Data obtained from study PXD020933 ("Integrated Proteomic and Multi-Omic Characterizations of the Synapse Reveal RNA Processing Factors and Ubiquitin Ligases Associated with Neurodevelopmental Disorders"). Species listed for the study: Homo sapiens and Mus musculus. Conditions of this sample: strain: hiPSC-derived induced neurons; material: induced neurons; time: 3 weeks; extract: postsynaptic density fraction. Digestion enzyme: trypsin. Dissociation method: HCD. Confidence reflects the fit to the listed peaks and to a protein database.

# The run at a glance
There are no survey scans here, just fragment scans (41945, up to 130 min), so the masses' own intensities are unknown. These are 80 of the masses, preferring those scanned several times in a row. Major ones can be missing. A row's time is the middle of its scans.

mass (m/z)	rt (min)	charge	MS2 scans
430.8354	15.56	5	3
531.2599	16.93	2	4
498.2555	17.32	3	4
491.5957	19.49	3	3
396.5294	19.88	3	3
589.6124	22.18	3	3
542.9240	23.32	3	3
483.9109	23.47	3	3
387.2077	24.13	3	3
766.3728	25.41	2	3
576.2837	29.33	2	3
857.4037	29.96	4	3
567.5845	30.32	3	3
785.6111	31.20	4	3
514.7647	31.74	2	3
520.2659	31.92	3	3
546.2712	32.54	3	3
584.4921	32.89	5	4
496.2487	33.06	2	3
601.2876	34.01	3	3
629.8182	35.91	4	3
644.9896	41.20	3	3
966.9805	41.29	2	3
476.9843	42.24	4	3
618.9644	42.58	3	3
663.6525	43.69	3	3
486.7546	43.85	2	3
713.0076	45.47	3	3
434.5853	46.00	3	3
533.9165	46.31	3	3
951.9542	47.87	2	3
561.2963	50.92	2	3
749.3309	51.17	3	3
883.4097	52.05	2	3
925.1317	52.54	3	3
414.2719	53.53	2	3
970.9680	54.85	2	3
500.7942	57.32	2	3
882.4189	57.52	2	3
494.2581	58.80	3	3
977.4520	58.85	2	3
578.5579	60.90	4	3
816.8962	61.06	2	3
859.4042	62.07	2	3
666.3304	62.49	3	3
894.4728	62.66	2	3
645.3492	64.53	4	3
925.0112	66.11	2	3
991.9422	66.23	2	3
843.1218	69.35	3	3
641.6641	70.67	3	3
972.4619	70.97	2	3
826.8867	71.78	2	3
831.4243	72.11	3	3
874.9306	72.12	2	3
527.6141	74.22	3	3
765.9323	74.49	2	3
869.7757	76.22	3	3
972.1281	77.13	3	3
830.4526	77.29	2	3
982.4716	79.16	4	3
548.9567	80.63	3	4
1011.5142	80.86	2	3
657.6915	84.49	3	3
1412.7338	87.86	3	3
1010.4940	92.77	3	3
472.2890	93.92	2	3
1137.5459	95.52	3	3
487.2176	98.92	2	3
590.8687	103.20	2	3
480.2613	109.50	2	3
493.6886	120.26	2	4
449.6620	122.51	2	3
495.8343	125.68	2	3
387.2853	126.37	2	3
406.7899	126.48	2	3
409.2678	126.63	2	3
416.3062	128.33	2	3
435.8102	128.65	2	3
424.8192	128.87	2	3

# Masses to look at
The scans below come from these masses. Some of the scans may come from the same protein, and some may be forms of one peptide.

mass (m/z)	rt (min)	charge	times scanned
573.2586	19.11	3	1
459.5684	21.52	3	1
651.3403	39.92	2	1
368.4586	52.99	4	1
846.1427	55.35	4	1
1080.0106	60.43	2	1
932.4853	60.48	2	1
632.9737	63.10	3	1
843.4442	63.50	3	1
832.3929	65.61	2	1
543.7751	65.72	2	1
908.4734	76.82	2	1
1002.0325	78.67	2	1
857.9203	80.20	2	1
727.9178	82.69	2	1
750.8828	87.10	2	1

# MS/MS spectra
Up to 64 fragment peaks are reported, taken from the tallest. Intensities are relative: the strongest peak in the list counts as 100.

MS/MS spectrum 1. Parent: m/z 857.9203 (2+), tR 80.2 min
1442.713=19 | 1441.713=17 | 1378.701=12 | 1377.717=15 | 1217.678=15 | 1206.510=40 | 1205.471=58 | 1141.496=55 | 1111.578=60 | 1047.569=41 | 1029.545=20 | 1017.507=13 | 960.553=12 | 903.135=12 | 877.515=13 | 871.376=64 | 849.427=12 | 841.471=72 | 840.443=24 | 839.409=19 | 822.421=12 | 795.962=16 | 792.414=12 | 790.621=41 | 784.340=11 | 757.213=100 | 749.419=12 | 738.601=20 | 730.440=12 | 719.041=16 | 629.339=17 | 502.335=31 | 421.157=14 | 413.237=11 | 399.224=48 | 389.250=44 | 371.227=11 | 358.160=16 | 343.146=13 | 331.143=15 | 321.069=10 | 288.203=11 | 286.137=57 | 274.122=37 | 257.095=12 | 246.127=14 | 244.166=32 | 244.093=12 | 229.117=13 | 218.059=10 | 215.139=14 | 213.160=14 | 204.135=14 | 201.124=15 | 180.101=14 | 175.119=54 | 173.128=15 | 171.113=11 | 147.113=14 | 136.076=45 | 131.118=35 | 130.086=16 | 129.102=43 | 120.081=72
Call: LC(cam)C(cam)GLSM(ox)FEVILTR (0.98)
Protein: Cytoplasmic FMR1-interacting protein 2 (CYFIP2, Q96F07) (or a close relative)
Ion assignments:
- 120.081: immonium F
- 1111.578: y9
- 175.119: y1
- 389.250: y3
- 274.122: b2
- 502.335: y4
- 1442.713: y12 iso1
- 1441.713: y12
- 1377.717: y12-CH4SO
- 331.143: int. C(cam)GL
- 246.127: a2
- 877.515: y7
- 960.553: y8-CH4SO
- 730.440: y6

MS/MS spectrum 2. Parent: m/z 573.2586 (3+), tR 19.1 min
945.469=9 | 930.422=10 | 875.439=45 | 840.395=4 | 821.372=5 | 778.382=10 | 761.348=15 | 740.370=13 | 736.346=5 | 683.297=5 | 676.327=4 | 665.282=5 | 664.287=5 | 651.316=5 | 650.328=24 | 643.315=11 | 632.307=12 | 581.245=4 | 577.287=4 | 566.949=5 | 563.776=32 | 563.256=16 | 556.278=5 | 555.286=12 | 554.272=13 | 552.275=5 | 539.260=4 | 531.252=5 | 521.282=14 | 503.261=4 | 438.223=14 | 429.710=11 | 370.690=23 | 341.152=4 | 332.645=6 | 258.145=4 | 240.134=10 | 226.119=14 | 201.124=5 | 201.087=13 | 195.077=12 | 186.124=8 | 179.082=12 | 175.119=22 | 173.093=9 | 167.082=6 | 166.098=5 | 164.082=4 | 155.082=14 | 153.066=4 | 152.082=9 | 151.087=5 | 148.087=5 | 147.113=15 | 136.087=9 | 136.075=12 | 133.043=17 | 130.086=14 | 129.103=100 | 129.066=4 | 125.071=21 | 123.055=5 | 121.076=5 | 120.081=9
Call: NNHSQTC(cam)PQEQAFR via the M+1 peak (0.90)
Protein: Capping protein, Arp2/3 and myosin-I linker protein 3 (CARMIL3, Q8ND23)
Ion assignments:
- 875.439: y7
- 650.328: y5
- 175.119: y1
- 133.043: immonium C(cam)
- 521.282: y4
- 438.223: y7++
- 429.710: y7-NH3++
- 778.382: y6
- 120.081: immonium F
- 332.645: b6-H2O++
- 664.287: b6-H2O
- 581.245: b5

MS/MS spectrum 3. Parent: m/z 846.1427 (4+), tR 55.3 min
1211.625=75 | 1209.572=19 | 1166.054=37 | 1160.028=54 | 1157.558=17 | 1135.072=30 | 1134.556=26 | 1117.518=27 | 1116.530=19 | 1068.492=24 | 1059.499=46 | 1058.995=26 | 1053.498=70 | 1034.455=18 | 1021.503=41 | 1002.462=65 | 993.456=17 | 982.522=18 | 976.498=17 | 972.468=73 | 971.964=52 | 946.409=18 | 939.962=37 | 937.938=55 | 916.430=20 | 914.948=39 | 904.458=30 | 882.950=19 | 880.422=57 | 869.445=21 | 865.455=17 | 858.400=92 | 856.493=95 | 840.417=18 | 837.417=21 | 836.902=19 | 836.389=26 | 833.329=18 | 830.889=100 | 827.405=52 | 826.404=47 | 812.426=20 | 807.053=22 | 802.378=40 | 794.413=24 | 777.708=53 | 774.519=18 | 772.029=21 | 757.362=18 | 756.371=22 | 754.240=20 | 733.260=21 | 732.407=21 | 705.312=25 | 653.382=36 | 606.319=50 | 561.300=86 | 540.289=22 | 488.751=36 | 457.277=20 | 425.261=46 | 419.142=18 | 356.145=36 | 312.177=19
Call: WTC(cam)TQSSISPQYNIC(cam)EQM(ox)VQIRDDHIR (0.90)
Protein: Cytoplasmic FMR1-interacting protein 2 (CYFIP2, Q96F07)
Ion assignments:
- 858.400: y13++
- 972.468: y15++ iso1
- 1053.498: y16++
- 777.708: y18+++
- 971.964: y15++
- 826.404: y13-CH4SO++
- 425.261: y3
- 1021.503: y16-CH4SO++
- 914.948: y14++
- 939.962: y15-CH4SO++
- 1166.054: y18++
- 1117.518: y17++
- 540.289: y4
- 1209.572: y19++
- 882.950: y14-CH4SO++
- 833.329: b7-H2O
- 946.409: b8-H2O

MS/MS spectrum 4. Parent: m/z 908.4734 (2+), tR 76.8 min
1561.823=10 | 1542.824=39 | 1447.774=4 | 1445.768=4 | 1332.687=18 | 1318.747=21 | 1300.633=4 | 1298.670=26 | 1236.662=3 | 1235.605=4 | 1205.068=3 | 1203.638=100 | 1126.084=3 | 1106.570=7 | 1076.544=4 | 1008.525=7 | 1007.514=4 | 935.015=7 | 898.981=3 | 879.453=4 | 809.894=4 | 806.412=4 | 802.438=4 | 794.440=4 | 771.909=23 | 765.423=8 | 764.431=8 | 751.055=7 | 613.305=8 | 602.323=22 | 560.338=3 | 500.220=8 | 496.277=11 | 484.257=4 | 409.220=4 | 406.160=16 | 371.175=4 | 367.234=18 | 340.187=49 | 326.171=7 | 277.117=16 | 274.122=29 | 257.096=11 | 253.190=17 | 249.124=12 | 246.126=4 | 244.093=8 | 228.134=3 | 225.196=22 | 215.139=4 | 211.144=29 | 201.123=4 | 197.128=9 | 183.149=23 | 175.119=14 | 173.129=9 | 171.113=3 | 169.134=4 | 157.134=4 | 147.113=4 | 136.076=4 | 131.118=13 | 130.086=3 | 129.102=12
Call: LC(cam)PLEPVQDELLYAR (0.99)
Protein: Capping protein, Arp2/3 and myosin-I linker protein 3 (CARMIL3, Q8ND23)
Ion assignments:
- 1203.638: y10
- 340.187: int. PLE
- 1542.824: y13
- 274.122: b2
- 771.909: y13++
- 602.323: y10++
- 1332.687: y11
- 175.119: y1
- 500.220: int. C(cam)PLE
- 764.431: y6
- 613.305: b5
- 1106.570: y9
- 326.171: int. EPV
- 136.076: immonium Y
- 371.175: b3
- 409.220: y3
- 484.257: b4
- 246.126: a2
- 1007.514: y8
- 1445.768: y12
- 879.453: y7

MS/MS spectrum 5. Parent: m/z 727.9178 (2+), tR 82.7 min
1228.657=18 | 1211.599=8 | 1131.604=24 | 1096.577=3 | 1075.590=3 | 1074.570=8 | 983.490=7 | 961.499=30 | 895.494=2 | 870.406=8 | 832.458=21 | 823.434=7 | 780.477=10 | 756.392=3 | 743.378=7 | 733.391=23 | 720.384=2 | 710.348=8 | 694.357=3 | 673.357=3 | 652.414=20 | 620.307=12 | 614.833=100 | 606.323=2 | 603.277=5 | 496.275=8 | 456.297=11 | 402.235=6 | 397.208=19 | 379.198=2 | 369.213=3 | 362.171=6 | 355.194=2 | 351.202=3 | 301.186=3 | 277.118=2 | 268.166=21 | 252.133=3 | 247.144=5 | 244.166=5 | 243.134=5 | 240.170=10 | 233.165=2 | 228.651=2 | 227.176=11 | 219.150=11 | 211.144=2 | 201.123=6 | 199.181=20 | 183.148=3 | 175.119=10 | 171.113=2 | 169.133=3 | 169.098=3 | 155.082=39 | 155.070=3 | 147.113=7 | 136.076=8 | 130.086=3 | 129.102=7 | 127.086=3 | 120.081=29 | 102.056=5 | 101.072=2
Call: LLPGIEVLW(diox)TGPK (0.90)
Protein: Protein O-GlcNAcase (OGA, O60502)
Ion assignments:
- 614.833: y11++
- 155.082: int. PG
- 961.499: y8
- 1131.604: y10
- 733.391: y6
- 268.166: int. LPG
- 832.458: y7
- 199.181: a2
- 397.208: int. PGIE
- 1228.657: y11
- 620.307: y5
- 227.176: b2
- 496.275: int. PGIEV
- 147.113: y1
- 129.102: y1-H2O
- 402.235: y4
- 102.056: immonium E
- 244.166: y2
- 603.277: y5-NH3
- 243.134: int. IE
- 130.086: y1-NH3
- 183.148: int. LP-CO
- 127.086: int. PG-CO
- 301.186: y3
- 211.144: int. LP
- 171.113: int. GI
- 606.323: y11-NH3++

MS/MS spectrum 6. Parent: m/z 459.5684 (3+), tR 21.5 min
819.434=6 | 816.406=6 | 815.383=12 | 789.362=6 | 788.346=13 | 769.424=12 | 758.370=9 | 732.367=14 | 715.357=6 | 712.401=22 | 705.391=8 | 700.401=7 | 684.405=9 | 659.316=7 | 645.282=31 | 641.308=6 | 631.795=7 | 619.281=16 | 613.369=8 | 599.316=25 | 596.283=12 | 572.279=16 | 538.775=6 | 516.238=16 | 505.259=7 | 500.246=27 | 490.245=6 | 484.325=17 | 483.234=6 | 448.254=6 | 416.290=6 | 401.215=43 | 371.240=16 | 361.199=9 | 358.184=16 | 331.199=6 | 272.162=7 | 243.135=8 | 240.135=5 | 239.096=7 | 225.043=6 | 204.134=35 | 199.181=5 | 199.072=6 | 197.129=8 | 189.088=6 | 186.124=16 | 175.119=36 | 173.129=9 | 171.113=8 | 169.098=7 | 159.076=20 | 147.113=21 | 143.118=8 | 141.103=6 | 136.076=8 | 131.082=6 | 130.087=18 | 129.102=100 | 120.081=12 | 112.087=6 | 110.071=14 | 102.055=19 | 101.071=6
Call: GKDSEKIEEWR (0.90)
Protein: Protein O-GlcNAcase (OGA, O60502)
Ion assignments:
- 175.119: y1
- 102.055: immonium E
- 186.124: b2
- 619.281: y4
- 732.367: y5
- 596.283: y9++
- 361.199: y2
- 169.098: b2-NH3
- 112.087: immonium R-NH3
- 490.245: y3
- 538.775: y8++
Likely co-fragmented peptide: TGLEDPER, 2+, precursor 458.72. Ions: b2 159.076, b3 272.162, y3 401.215, y4 516.238, y5 645.282, y6 758.370

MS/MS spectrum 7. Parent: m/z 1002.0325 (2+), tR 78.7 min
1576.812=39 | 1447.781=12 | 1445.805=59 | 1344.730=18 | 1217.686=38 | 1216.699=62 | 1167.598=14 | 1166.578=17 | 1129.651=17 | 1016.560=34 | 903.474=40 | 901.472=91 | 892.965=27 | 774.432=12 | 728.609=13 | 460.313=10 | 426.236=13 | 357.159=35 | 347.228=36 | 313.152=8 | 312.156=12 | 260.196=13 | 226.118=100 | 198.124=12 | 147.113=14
Call: LSPQMTQSLLENEALSLK via the M+1 peak (0.99)
Protein: Netrin receptor UNC5C (UNC5C, O95185)
Ion assignments:
- 226.118: int. PQ
- 901.472: y16++
- 903.474: y8
- 1576.812: y14
- 347.228: y3
- 357.159: int. PQM
- 1016.560: y9
- 892.965: y16-NH3++
- 1344.730: y12
- 1129.651: y10
- 147.113: y1
- 426.236: b4
- 260.196: y2
- 198.124: int. PQ-CO
- 774.432: y7
- 460.313: y4
- 313.152: int. SPQ

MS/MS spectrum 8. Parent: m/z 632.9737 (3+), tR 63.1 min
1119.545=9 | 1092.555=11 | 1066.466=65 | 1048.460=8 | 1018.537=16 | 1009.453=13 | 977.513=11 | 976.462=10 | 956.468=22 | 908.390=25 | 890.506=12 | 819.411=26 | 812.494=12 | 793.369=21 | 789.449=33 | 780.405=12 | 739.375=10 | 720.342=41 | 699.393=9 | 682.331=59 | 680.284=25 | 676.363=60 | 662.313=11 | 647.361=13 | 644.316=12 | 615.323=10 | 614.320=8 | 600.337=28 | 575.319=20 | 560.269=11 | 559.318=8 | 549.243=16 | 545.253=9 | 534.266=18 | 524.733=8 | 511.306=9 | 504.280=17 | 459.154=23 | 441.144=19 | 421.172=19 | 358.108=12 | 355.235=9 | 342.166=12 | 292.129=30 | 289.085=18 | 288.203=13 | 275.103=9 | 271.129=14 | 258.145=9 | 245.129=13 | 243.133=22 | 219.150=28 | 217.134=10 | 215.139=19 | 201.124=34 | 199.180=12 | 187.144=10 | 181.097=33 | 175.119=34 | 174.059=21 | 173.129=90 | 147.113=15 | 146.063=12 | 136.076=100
Call: YQEIPFYHVWSGSQR (0.99)
Protein: Netrin receptor UNC5C (UNC5C, O95185)
Ion assignments:
- 136.076: immonium Y
- 682.331: b10++
- 720.342: y6
- 175.119: y1
- 292.129: b2
- 819.411: y7
- 956.468: y8
- 421.172: b3
- 644.316: int. PFYHV
- 560.269: y9++
- 275.103: b2-NH3
- 545.253: int. PFYH
- 1119.545: y9

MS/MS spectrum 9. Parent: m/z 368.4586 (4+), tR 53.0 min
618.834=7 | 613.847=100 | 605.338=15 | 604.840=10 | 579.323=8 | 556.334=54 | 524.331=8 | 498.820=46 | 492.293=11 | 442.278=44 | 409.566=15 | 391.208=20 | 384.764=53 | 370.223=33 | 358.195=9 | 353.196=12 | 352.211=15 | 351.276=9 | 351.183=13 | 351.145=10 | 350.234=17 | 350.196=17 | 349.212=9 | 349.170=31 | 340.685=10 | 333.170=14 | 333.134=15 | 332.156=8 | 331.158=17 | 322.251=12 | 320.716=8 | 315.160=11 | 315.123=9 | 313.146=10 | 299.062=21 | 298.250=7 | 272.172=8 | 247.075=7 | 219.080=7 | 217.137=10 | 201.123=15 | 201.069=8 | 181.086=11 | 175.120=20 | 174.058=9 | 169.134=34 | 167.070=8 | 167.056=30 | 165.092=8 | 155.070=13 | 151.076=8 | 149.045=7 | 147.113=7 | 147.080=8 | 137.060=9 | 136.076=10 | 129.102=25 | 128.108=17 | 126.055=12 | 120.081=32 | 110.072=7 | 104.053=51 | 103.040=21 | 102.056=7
Call: LMDDLDKVLRPR (0.99)
Protein: Calmodulin-regulated spectrin-associated protein 3 (CAMSAP3, Q9P1Y5)
Ion assignments:
- 613.847: y10++
- 556.334: y9++
- 384.764: y6++
- 104.053: immonium M
- 498.820: y8++
- 442.278: y7++
- 175.120: y1
- 409.566: y10+++
- 605.338: y10-NH3++
- 217.137: a2
- 604.840: y10-H2O++
- 320.716: y5++
- 272.172: y2
- 524.331: y4-NH3

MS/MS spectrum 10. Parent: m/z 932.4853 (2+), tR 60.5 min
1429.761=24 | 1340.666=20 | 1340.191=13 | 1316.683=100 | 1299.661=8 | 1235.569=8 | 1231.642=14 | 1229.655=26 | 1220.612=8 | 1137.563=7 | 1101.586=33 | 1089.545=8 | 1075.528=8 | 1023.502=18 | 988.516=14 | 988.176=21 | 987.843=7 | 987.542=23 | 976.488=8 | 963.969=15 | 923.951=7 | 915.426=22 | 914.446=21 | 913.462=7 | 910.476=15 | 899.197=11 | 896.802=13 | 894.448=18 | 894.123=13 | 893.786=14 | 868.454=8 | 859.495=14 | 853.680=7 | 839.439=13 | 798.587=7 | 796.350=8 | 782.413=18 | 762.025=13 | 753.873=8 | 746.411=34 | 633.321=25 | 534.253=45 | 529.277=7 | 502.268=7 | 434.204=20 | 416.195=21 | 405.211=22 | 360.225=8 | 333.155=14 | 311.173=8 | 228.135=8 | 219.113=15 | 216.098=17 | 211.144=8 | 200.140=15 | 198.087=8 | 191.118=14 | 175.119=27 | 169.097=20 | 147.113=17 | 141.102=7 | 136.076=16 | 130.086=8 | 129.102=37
Call: AFNTLSQNQILVETER via the M+1 peak (0.99)
Protein: Capping protein, Arp2/3 and myosin-I linker protein 3 (CARMIL3, Q8ND23)
Ion assignments:
- 1316.683: y11
- 534.253: y4
- 746.411: y6
- 1101.586: y9
- 175.119: y1
- 1229.655: y10
- 633.321: y5
- 1429.761: y12
- 987.542: y8
- 405.211: y3
- 416.195: b4-H2O
- 434.204: b4
- 216.098: int. NT
- 219.113: b2
- 333.155: b3
- 859.495: y7
- 191.118: a2
- 198.087: int. NT-H2O
- 1299.661: y11-NH3
- 529.277: b5-H2O

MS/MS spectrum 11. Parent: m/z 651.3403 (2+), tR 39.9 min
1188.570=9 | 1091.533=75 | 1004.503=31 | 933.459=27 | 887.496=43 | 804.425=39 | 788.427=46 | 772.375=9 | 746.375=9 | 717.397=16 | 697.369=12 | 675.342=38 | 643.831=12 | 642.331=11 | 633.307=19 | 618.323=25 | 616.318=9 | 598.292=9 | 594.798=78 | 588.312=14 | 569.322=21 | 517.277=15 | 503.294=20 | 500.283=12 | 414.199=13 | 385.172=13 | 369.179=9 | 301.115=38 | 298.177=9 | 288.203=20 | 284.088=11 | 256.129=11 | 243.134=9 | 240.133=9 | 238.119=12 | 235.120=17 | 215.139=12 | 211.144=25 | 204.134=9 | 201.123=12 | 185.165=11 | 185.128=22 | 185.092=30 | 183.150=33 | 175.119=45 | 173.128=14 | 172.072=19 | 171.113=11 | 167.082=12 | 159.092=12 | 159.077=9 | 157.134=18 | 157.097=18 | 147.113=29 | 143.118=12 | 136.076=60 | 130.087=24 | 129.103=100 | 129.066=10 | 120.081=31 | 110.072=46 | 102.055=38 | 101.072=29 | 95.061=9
Call: LPSAESVDQVTR (0.99)
Protein: Capping protein, Arp2/3 and myosin-I linker protein 3 (CARMIL3, Q8ND23)
Ion assignments:
- 594.798: y11++
- 1091.533: y10
- 175.119: y1
- 804.425: y7
- 102.055: immonium E
- 183.150: a2
- 1004.503: y9
- 101.072: immonium Q
- 933.459: y8
- 618.323: y5
- 211.144: b2
- 503.294: y4
- 717.397: y6
- 385.172: int. PSAE
- 238.119: int. PSA-H2O
- 256.129: int. PSA
- 642.331: precursor-H2O++
- 298.177: b3

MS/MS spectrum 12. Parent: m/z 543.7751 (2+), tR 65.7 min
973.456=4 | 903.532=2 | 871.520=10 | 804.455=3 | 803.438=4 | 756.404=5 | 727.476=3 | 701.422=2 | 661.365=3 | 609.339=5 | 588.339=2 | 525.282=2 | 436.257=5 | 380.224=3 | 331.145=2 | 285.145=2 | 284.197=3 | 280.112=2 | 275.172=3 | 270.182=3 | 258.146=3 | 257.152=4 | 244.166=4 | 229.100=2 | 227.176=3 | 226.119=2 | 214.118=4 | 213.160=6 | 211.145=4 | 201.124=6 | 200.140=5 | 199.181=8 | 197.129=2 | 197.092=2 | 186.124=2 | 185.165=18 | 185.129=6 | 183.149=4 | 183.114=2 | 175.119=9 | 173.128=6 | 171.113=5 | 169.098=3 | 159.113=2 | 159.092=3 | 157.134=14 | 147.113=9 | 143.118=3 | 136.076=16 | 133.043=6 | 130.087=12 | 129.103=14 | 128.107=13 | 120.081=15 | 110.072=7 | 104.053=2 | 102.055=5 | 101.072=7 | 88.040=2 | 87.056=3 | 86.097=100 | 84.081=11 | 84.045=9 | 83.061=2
Call: LGC(cam)FSLFSR (0.99)
Protein: DENN domain-containing protein 2A (DENND2A, Q9ULE3)
Ion assignments:
- 86.097: immonium L/I
- 120.081: immonium F
- 175.119: y1
- 133.043: immonium C(cam)
- 609.339: y5
- 171.113: b2
- 756.404: y6
- 973.456: y8
- 143.118: a2
- 331.145: b3

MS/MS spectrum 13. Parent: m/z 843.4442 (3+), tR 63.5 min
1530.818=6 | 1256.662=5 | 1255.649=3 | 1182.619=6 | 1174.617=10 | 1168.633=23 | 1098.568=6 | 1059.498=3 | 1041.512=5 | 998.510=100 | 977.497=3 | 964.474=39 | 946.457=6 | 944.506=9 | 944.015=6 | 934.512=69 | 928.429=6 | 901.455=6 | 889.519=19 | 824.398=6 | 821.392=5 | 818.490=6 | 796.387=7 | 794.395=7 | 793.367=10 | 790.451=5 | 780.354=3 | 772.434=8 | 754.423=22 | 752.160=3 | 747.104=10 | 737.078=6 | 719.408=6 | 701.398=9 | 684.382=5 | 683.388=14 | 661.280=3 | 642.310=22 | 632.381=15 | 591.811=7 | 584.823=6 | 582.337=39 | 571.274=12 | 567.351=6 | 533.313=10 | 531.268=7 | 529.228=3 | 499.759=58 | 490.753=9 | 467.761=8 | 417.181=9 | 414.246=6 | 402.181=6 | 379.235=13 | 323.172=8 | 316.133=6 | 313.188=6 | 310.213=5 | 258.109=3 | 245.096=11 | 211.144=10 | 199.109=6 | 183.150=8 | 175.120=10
Call: LAQEEAPGPAPLVSAVPM(ox)ATPAPAAR (0.99)
Protein: Calmodulin-regulated spectrin-associated protein 3 (CAMSAP3, Q9P1Y5)
Ion assignments:
- 998.510: y10
- 934.512: y10-CH4SO
- 499.759: y10++
- 582.337: y6
- 964.474: b10
- 642.310: b6
- 754.423: y8
- 683.388: y7
- 379.235: int. PAPL
- 571.274: b5
- 245.096: int. PM(ox)
- 211.144: int. PL
- 175.120: y1
- 533.313: int. PGPAPL
- 1174.617: b12
- 417.181: int. PM(ox)AT
- 490.753: y10-H2O++
- 183.150: int. PL-CO
- 467.761: y10-CH4SO++
- 323.172: int. APGP
- 796.387: b8
- 414.246: y4
- 1530.818: b16
- 316.133: int. PM(ox)A
- 944.015: y20++
- 567.351: int. PLVSAV
- 946.457: b10-H2O
- 901.455: y9
- 313.188: b3
- 199.109: int. TP
- 310.213: int. PLV
- 1256.662: b13-NH3
- 1255.649: y13
- 258.109: int. QE

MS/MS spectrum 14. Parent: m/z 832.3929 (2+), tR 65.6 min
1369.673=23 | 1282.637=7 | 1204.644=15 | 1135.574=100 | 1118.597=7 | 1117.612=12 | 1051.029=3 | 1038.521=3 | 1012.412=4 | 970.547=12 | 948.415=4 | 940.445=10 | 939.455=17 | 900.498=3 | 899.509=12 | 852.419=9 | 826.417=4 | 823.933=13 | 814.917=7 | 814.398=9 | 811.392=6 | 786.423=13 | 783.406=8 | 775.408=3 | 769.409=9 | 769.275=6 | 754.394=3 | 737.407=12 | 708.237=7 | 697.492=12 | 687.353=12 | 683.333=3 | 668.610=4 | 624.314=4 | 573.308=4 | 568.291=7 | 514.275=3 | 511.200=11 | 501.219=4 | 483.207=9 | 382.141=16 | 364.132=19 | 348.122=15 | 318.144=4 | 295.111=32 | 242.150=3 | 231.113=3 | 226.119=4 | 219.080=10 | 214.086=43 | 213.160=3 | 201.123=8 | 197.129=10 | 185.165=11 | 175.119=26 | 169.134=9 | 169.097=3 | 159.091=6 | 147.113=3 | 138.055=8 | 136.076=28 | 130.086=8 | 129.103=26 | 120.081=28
Call: FM(ox)SFPVSDISQAYR (0.99)
Protein: Capping protein, Arp2/3 and myosin-I linker protein 3 (CARMIL3, Q8ND23)
Ion assignments:
- 1135.574: y10
- 295.111: b2
- 120.081: immonium F
- 136.076: immonium Y
- 175.119: y1
- 1369.673: y12
- 364.132: b3-H2O
- 939.455: y8
- 382.141: b3
- 511.200: b4-H2O
- 197.129: int. PV
- 169.134: int. PV-CO
- 852.419: y7
- 201.123: int. IS
- 568.291: y10++
- 1282.637: y11
- 318.144: b3-CH4SO
- 624.314: y5
- 231.113: b2-CH4SO
- 1038.521: y9

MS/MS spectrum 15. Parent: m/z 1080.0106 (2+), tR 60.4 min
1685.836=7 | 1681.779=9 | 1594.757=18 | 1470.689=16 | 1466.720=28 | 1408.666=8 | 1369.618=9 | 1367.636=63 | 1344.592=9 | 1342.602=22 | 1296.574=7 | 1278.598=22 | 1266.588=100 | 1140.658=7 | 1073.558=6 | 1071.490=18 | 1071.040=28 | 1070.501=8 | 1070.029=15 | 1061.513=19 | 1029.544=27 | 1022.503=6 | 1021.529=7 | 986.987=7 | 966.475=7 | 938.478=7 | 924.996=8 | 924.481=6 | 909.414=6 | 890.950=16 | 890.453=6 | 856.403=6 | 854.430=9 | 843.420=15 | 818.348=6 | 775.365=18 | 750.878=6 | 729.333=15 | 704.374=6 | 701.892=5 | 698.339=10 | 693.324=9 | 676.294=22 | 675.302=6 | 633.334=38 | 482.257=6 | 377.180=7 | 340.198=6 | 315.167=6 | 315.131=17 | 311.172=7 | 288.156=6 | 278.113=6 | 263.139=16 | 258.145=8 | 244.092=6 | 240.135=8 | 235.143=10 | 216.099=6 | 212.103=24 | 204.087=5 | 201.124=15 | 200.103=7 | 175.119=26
Call: VYNTSGAVTPQDDLSEFTSK (0.90)
Protein: Netrin receptor UNC5C (UNC5C, O95185)
Ion assignments:
- 1266.588: y11
- 1367.636: y12
- 1466.720: y13
- 676.294: b7-NH3
- 1594.757: y15
- 775.365: b8-NH3
- 1071.490: precursor-NH3++
- 263.139: b2
- 698.339: y6
- 235.143: a2
- 1681.779: y16
- 693.324: b7
- 377.180: b3
- 216.099: int. SGA
- 482.257: y4
- 909.414: y8-NH3
- 315.167: int. SGAV
- 675.302: b7-H2O

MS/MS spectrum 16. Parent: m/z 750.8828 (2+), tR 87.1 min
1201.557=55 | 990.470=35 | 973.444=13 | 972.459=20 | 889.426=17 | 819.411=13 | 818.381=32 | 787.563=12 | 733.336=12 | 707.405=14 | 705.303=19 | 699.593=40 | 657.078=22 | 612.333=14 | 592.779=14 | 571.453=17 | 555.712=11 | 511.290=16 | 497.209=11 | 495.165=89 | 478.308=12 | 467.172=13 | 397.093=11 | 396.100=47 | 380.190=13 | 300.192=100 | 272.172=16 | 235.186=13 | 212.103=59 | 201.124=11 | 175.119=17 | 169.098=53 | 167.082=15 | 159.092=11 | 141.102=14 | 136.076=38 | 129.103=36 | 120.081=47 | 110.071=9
Call: C(pyrocam)DHVPLLATPNPAL (0.70)
Protein: Solute carrier family 22 member 17 (SLC22A17, Q8WUG5), if the peptide is right
Ion assignments:
- 300.192: y3
- 495.165: b4
- 212.103: int. PN
- 1201.557: b11
- 169.098: int. PA
- 396.100: b3
- 990.470: b9
- 818.381: b7
- 972.459: b9-H2O
- 705.303: b6
- 889.426: b8
- 511.290: y5
- 612.333: y6
- 141.102: int. PA-CO
- 592.779: b11-NH3++
- 467.172: a4
- 380.190: int. PNPA
- 110.071: immonium H

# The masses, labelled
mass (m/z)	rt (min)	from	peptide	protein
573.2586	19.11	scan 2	NNHSQTC(cam)PQEQAFR via the M+1 peak	CARMIL3
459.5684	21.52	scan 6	GKDSEKIEEWR	OGA
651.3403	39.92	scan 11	LPSAESVDQVTR	CARMIL3
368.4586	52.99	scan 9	LMDDLDKVLRPR	CAMSAP3
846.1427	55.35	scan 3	WTC(cam)TQSSISPQYNIC(cam)EQM(ox)VQIRDDHIR	CYFIP2
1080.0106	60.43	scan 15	VYNTSGAVTPQDDLSEFTSK	UNC5C
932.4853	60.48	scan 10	AFNTLSQNQILVETER via the M+1 peak	CARMIL3
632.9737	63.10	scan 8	YQEIPFYHVWSGSQR	UNC5C
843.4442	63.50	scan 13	LAQEEAPGPAPLVSAVPM(ox)ATPAPAAR	CAMSAP3
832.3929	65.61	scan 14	FM(ox)SFPVSDISQAYR	CARMIL3
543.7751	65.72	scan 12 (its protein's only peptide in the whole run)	LGC(cam)FSLFSR	DENND2A (rests on one peptide)
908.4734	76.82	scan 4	LC(cam)PLEPVQDELLYAR	CARMIL3
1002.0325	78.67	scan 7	LSPQMTQSLLENEALSLK via the M+1 peak	UNC5C
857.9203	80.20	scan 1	LC(cam)C(cam)GLSM(ox)FEVILTR	CYFIP2 (or a close relative)
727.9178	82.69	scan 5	LLPGIEVLW(diox)TGPK	OGA
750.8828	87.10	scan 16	C(pyrocam)DHVPLLATPNPAL (uncertain)	SLC22A17, if the peptide is right

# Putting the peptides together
- Scans 1 and 3: 2 peptides of Cytoplasmic FMR1-interacting protein 2 (CYFIP2, Q96F07). These scans cover residues 332-358 and 1110-1123 of its 1278 residues. 1 of the peptides could also come from a close relative.
- Scans 2, 4, 10, 11 and 14: 5 peptides of Capping protein, Arp2/3 and myosin-I linker protein 3 (CARMIL3, Q8ND23). These scans cover residues 74-89, 96-107, 629-642, 662-675 and 705-719 of its 1372 residues.
- Scans 5 and 6: 2 peptides of Protein O-GlcNAcase (OGA, O60502). These scans cover residues 241-253 and 598-608 of its 916 residues.
- Scans 7, 8 and 15: 3 peptides of Netrin receptor UNC5C (UNC5C, O95185). These scans cover residues 481-518 and 761-775 of its 931 residues.
- Scans 9 and 13: 2 peptides of Calmodulin-regulated spectrin-associated protein 3 (CAMSAP3, Q9P1Y5). These scans cover residues 938-963 and 990-1001 of its 1249 residues.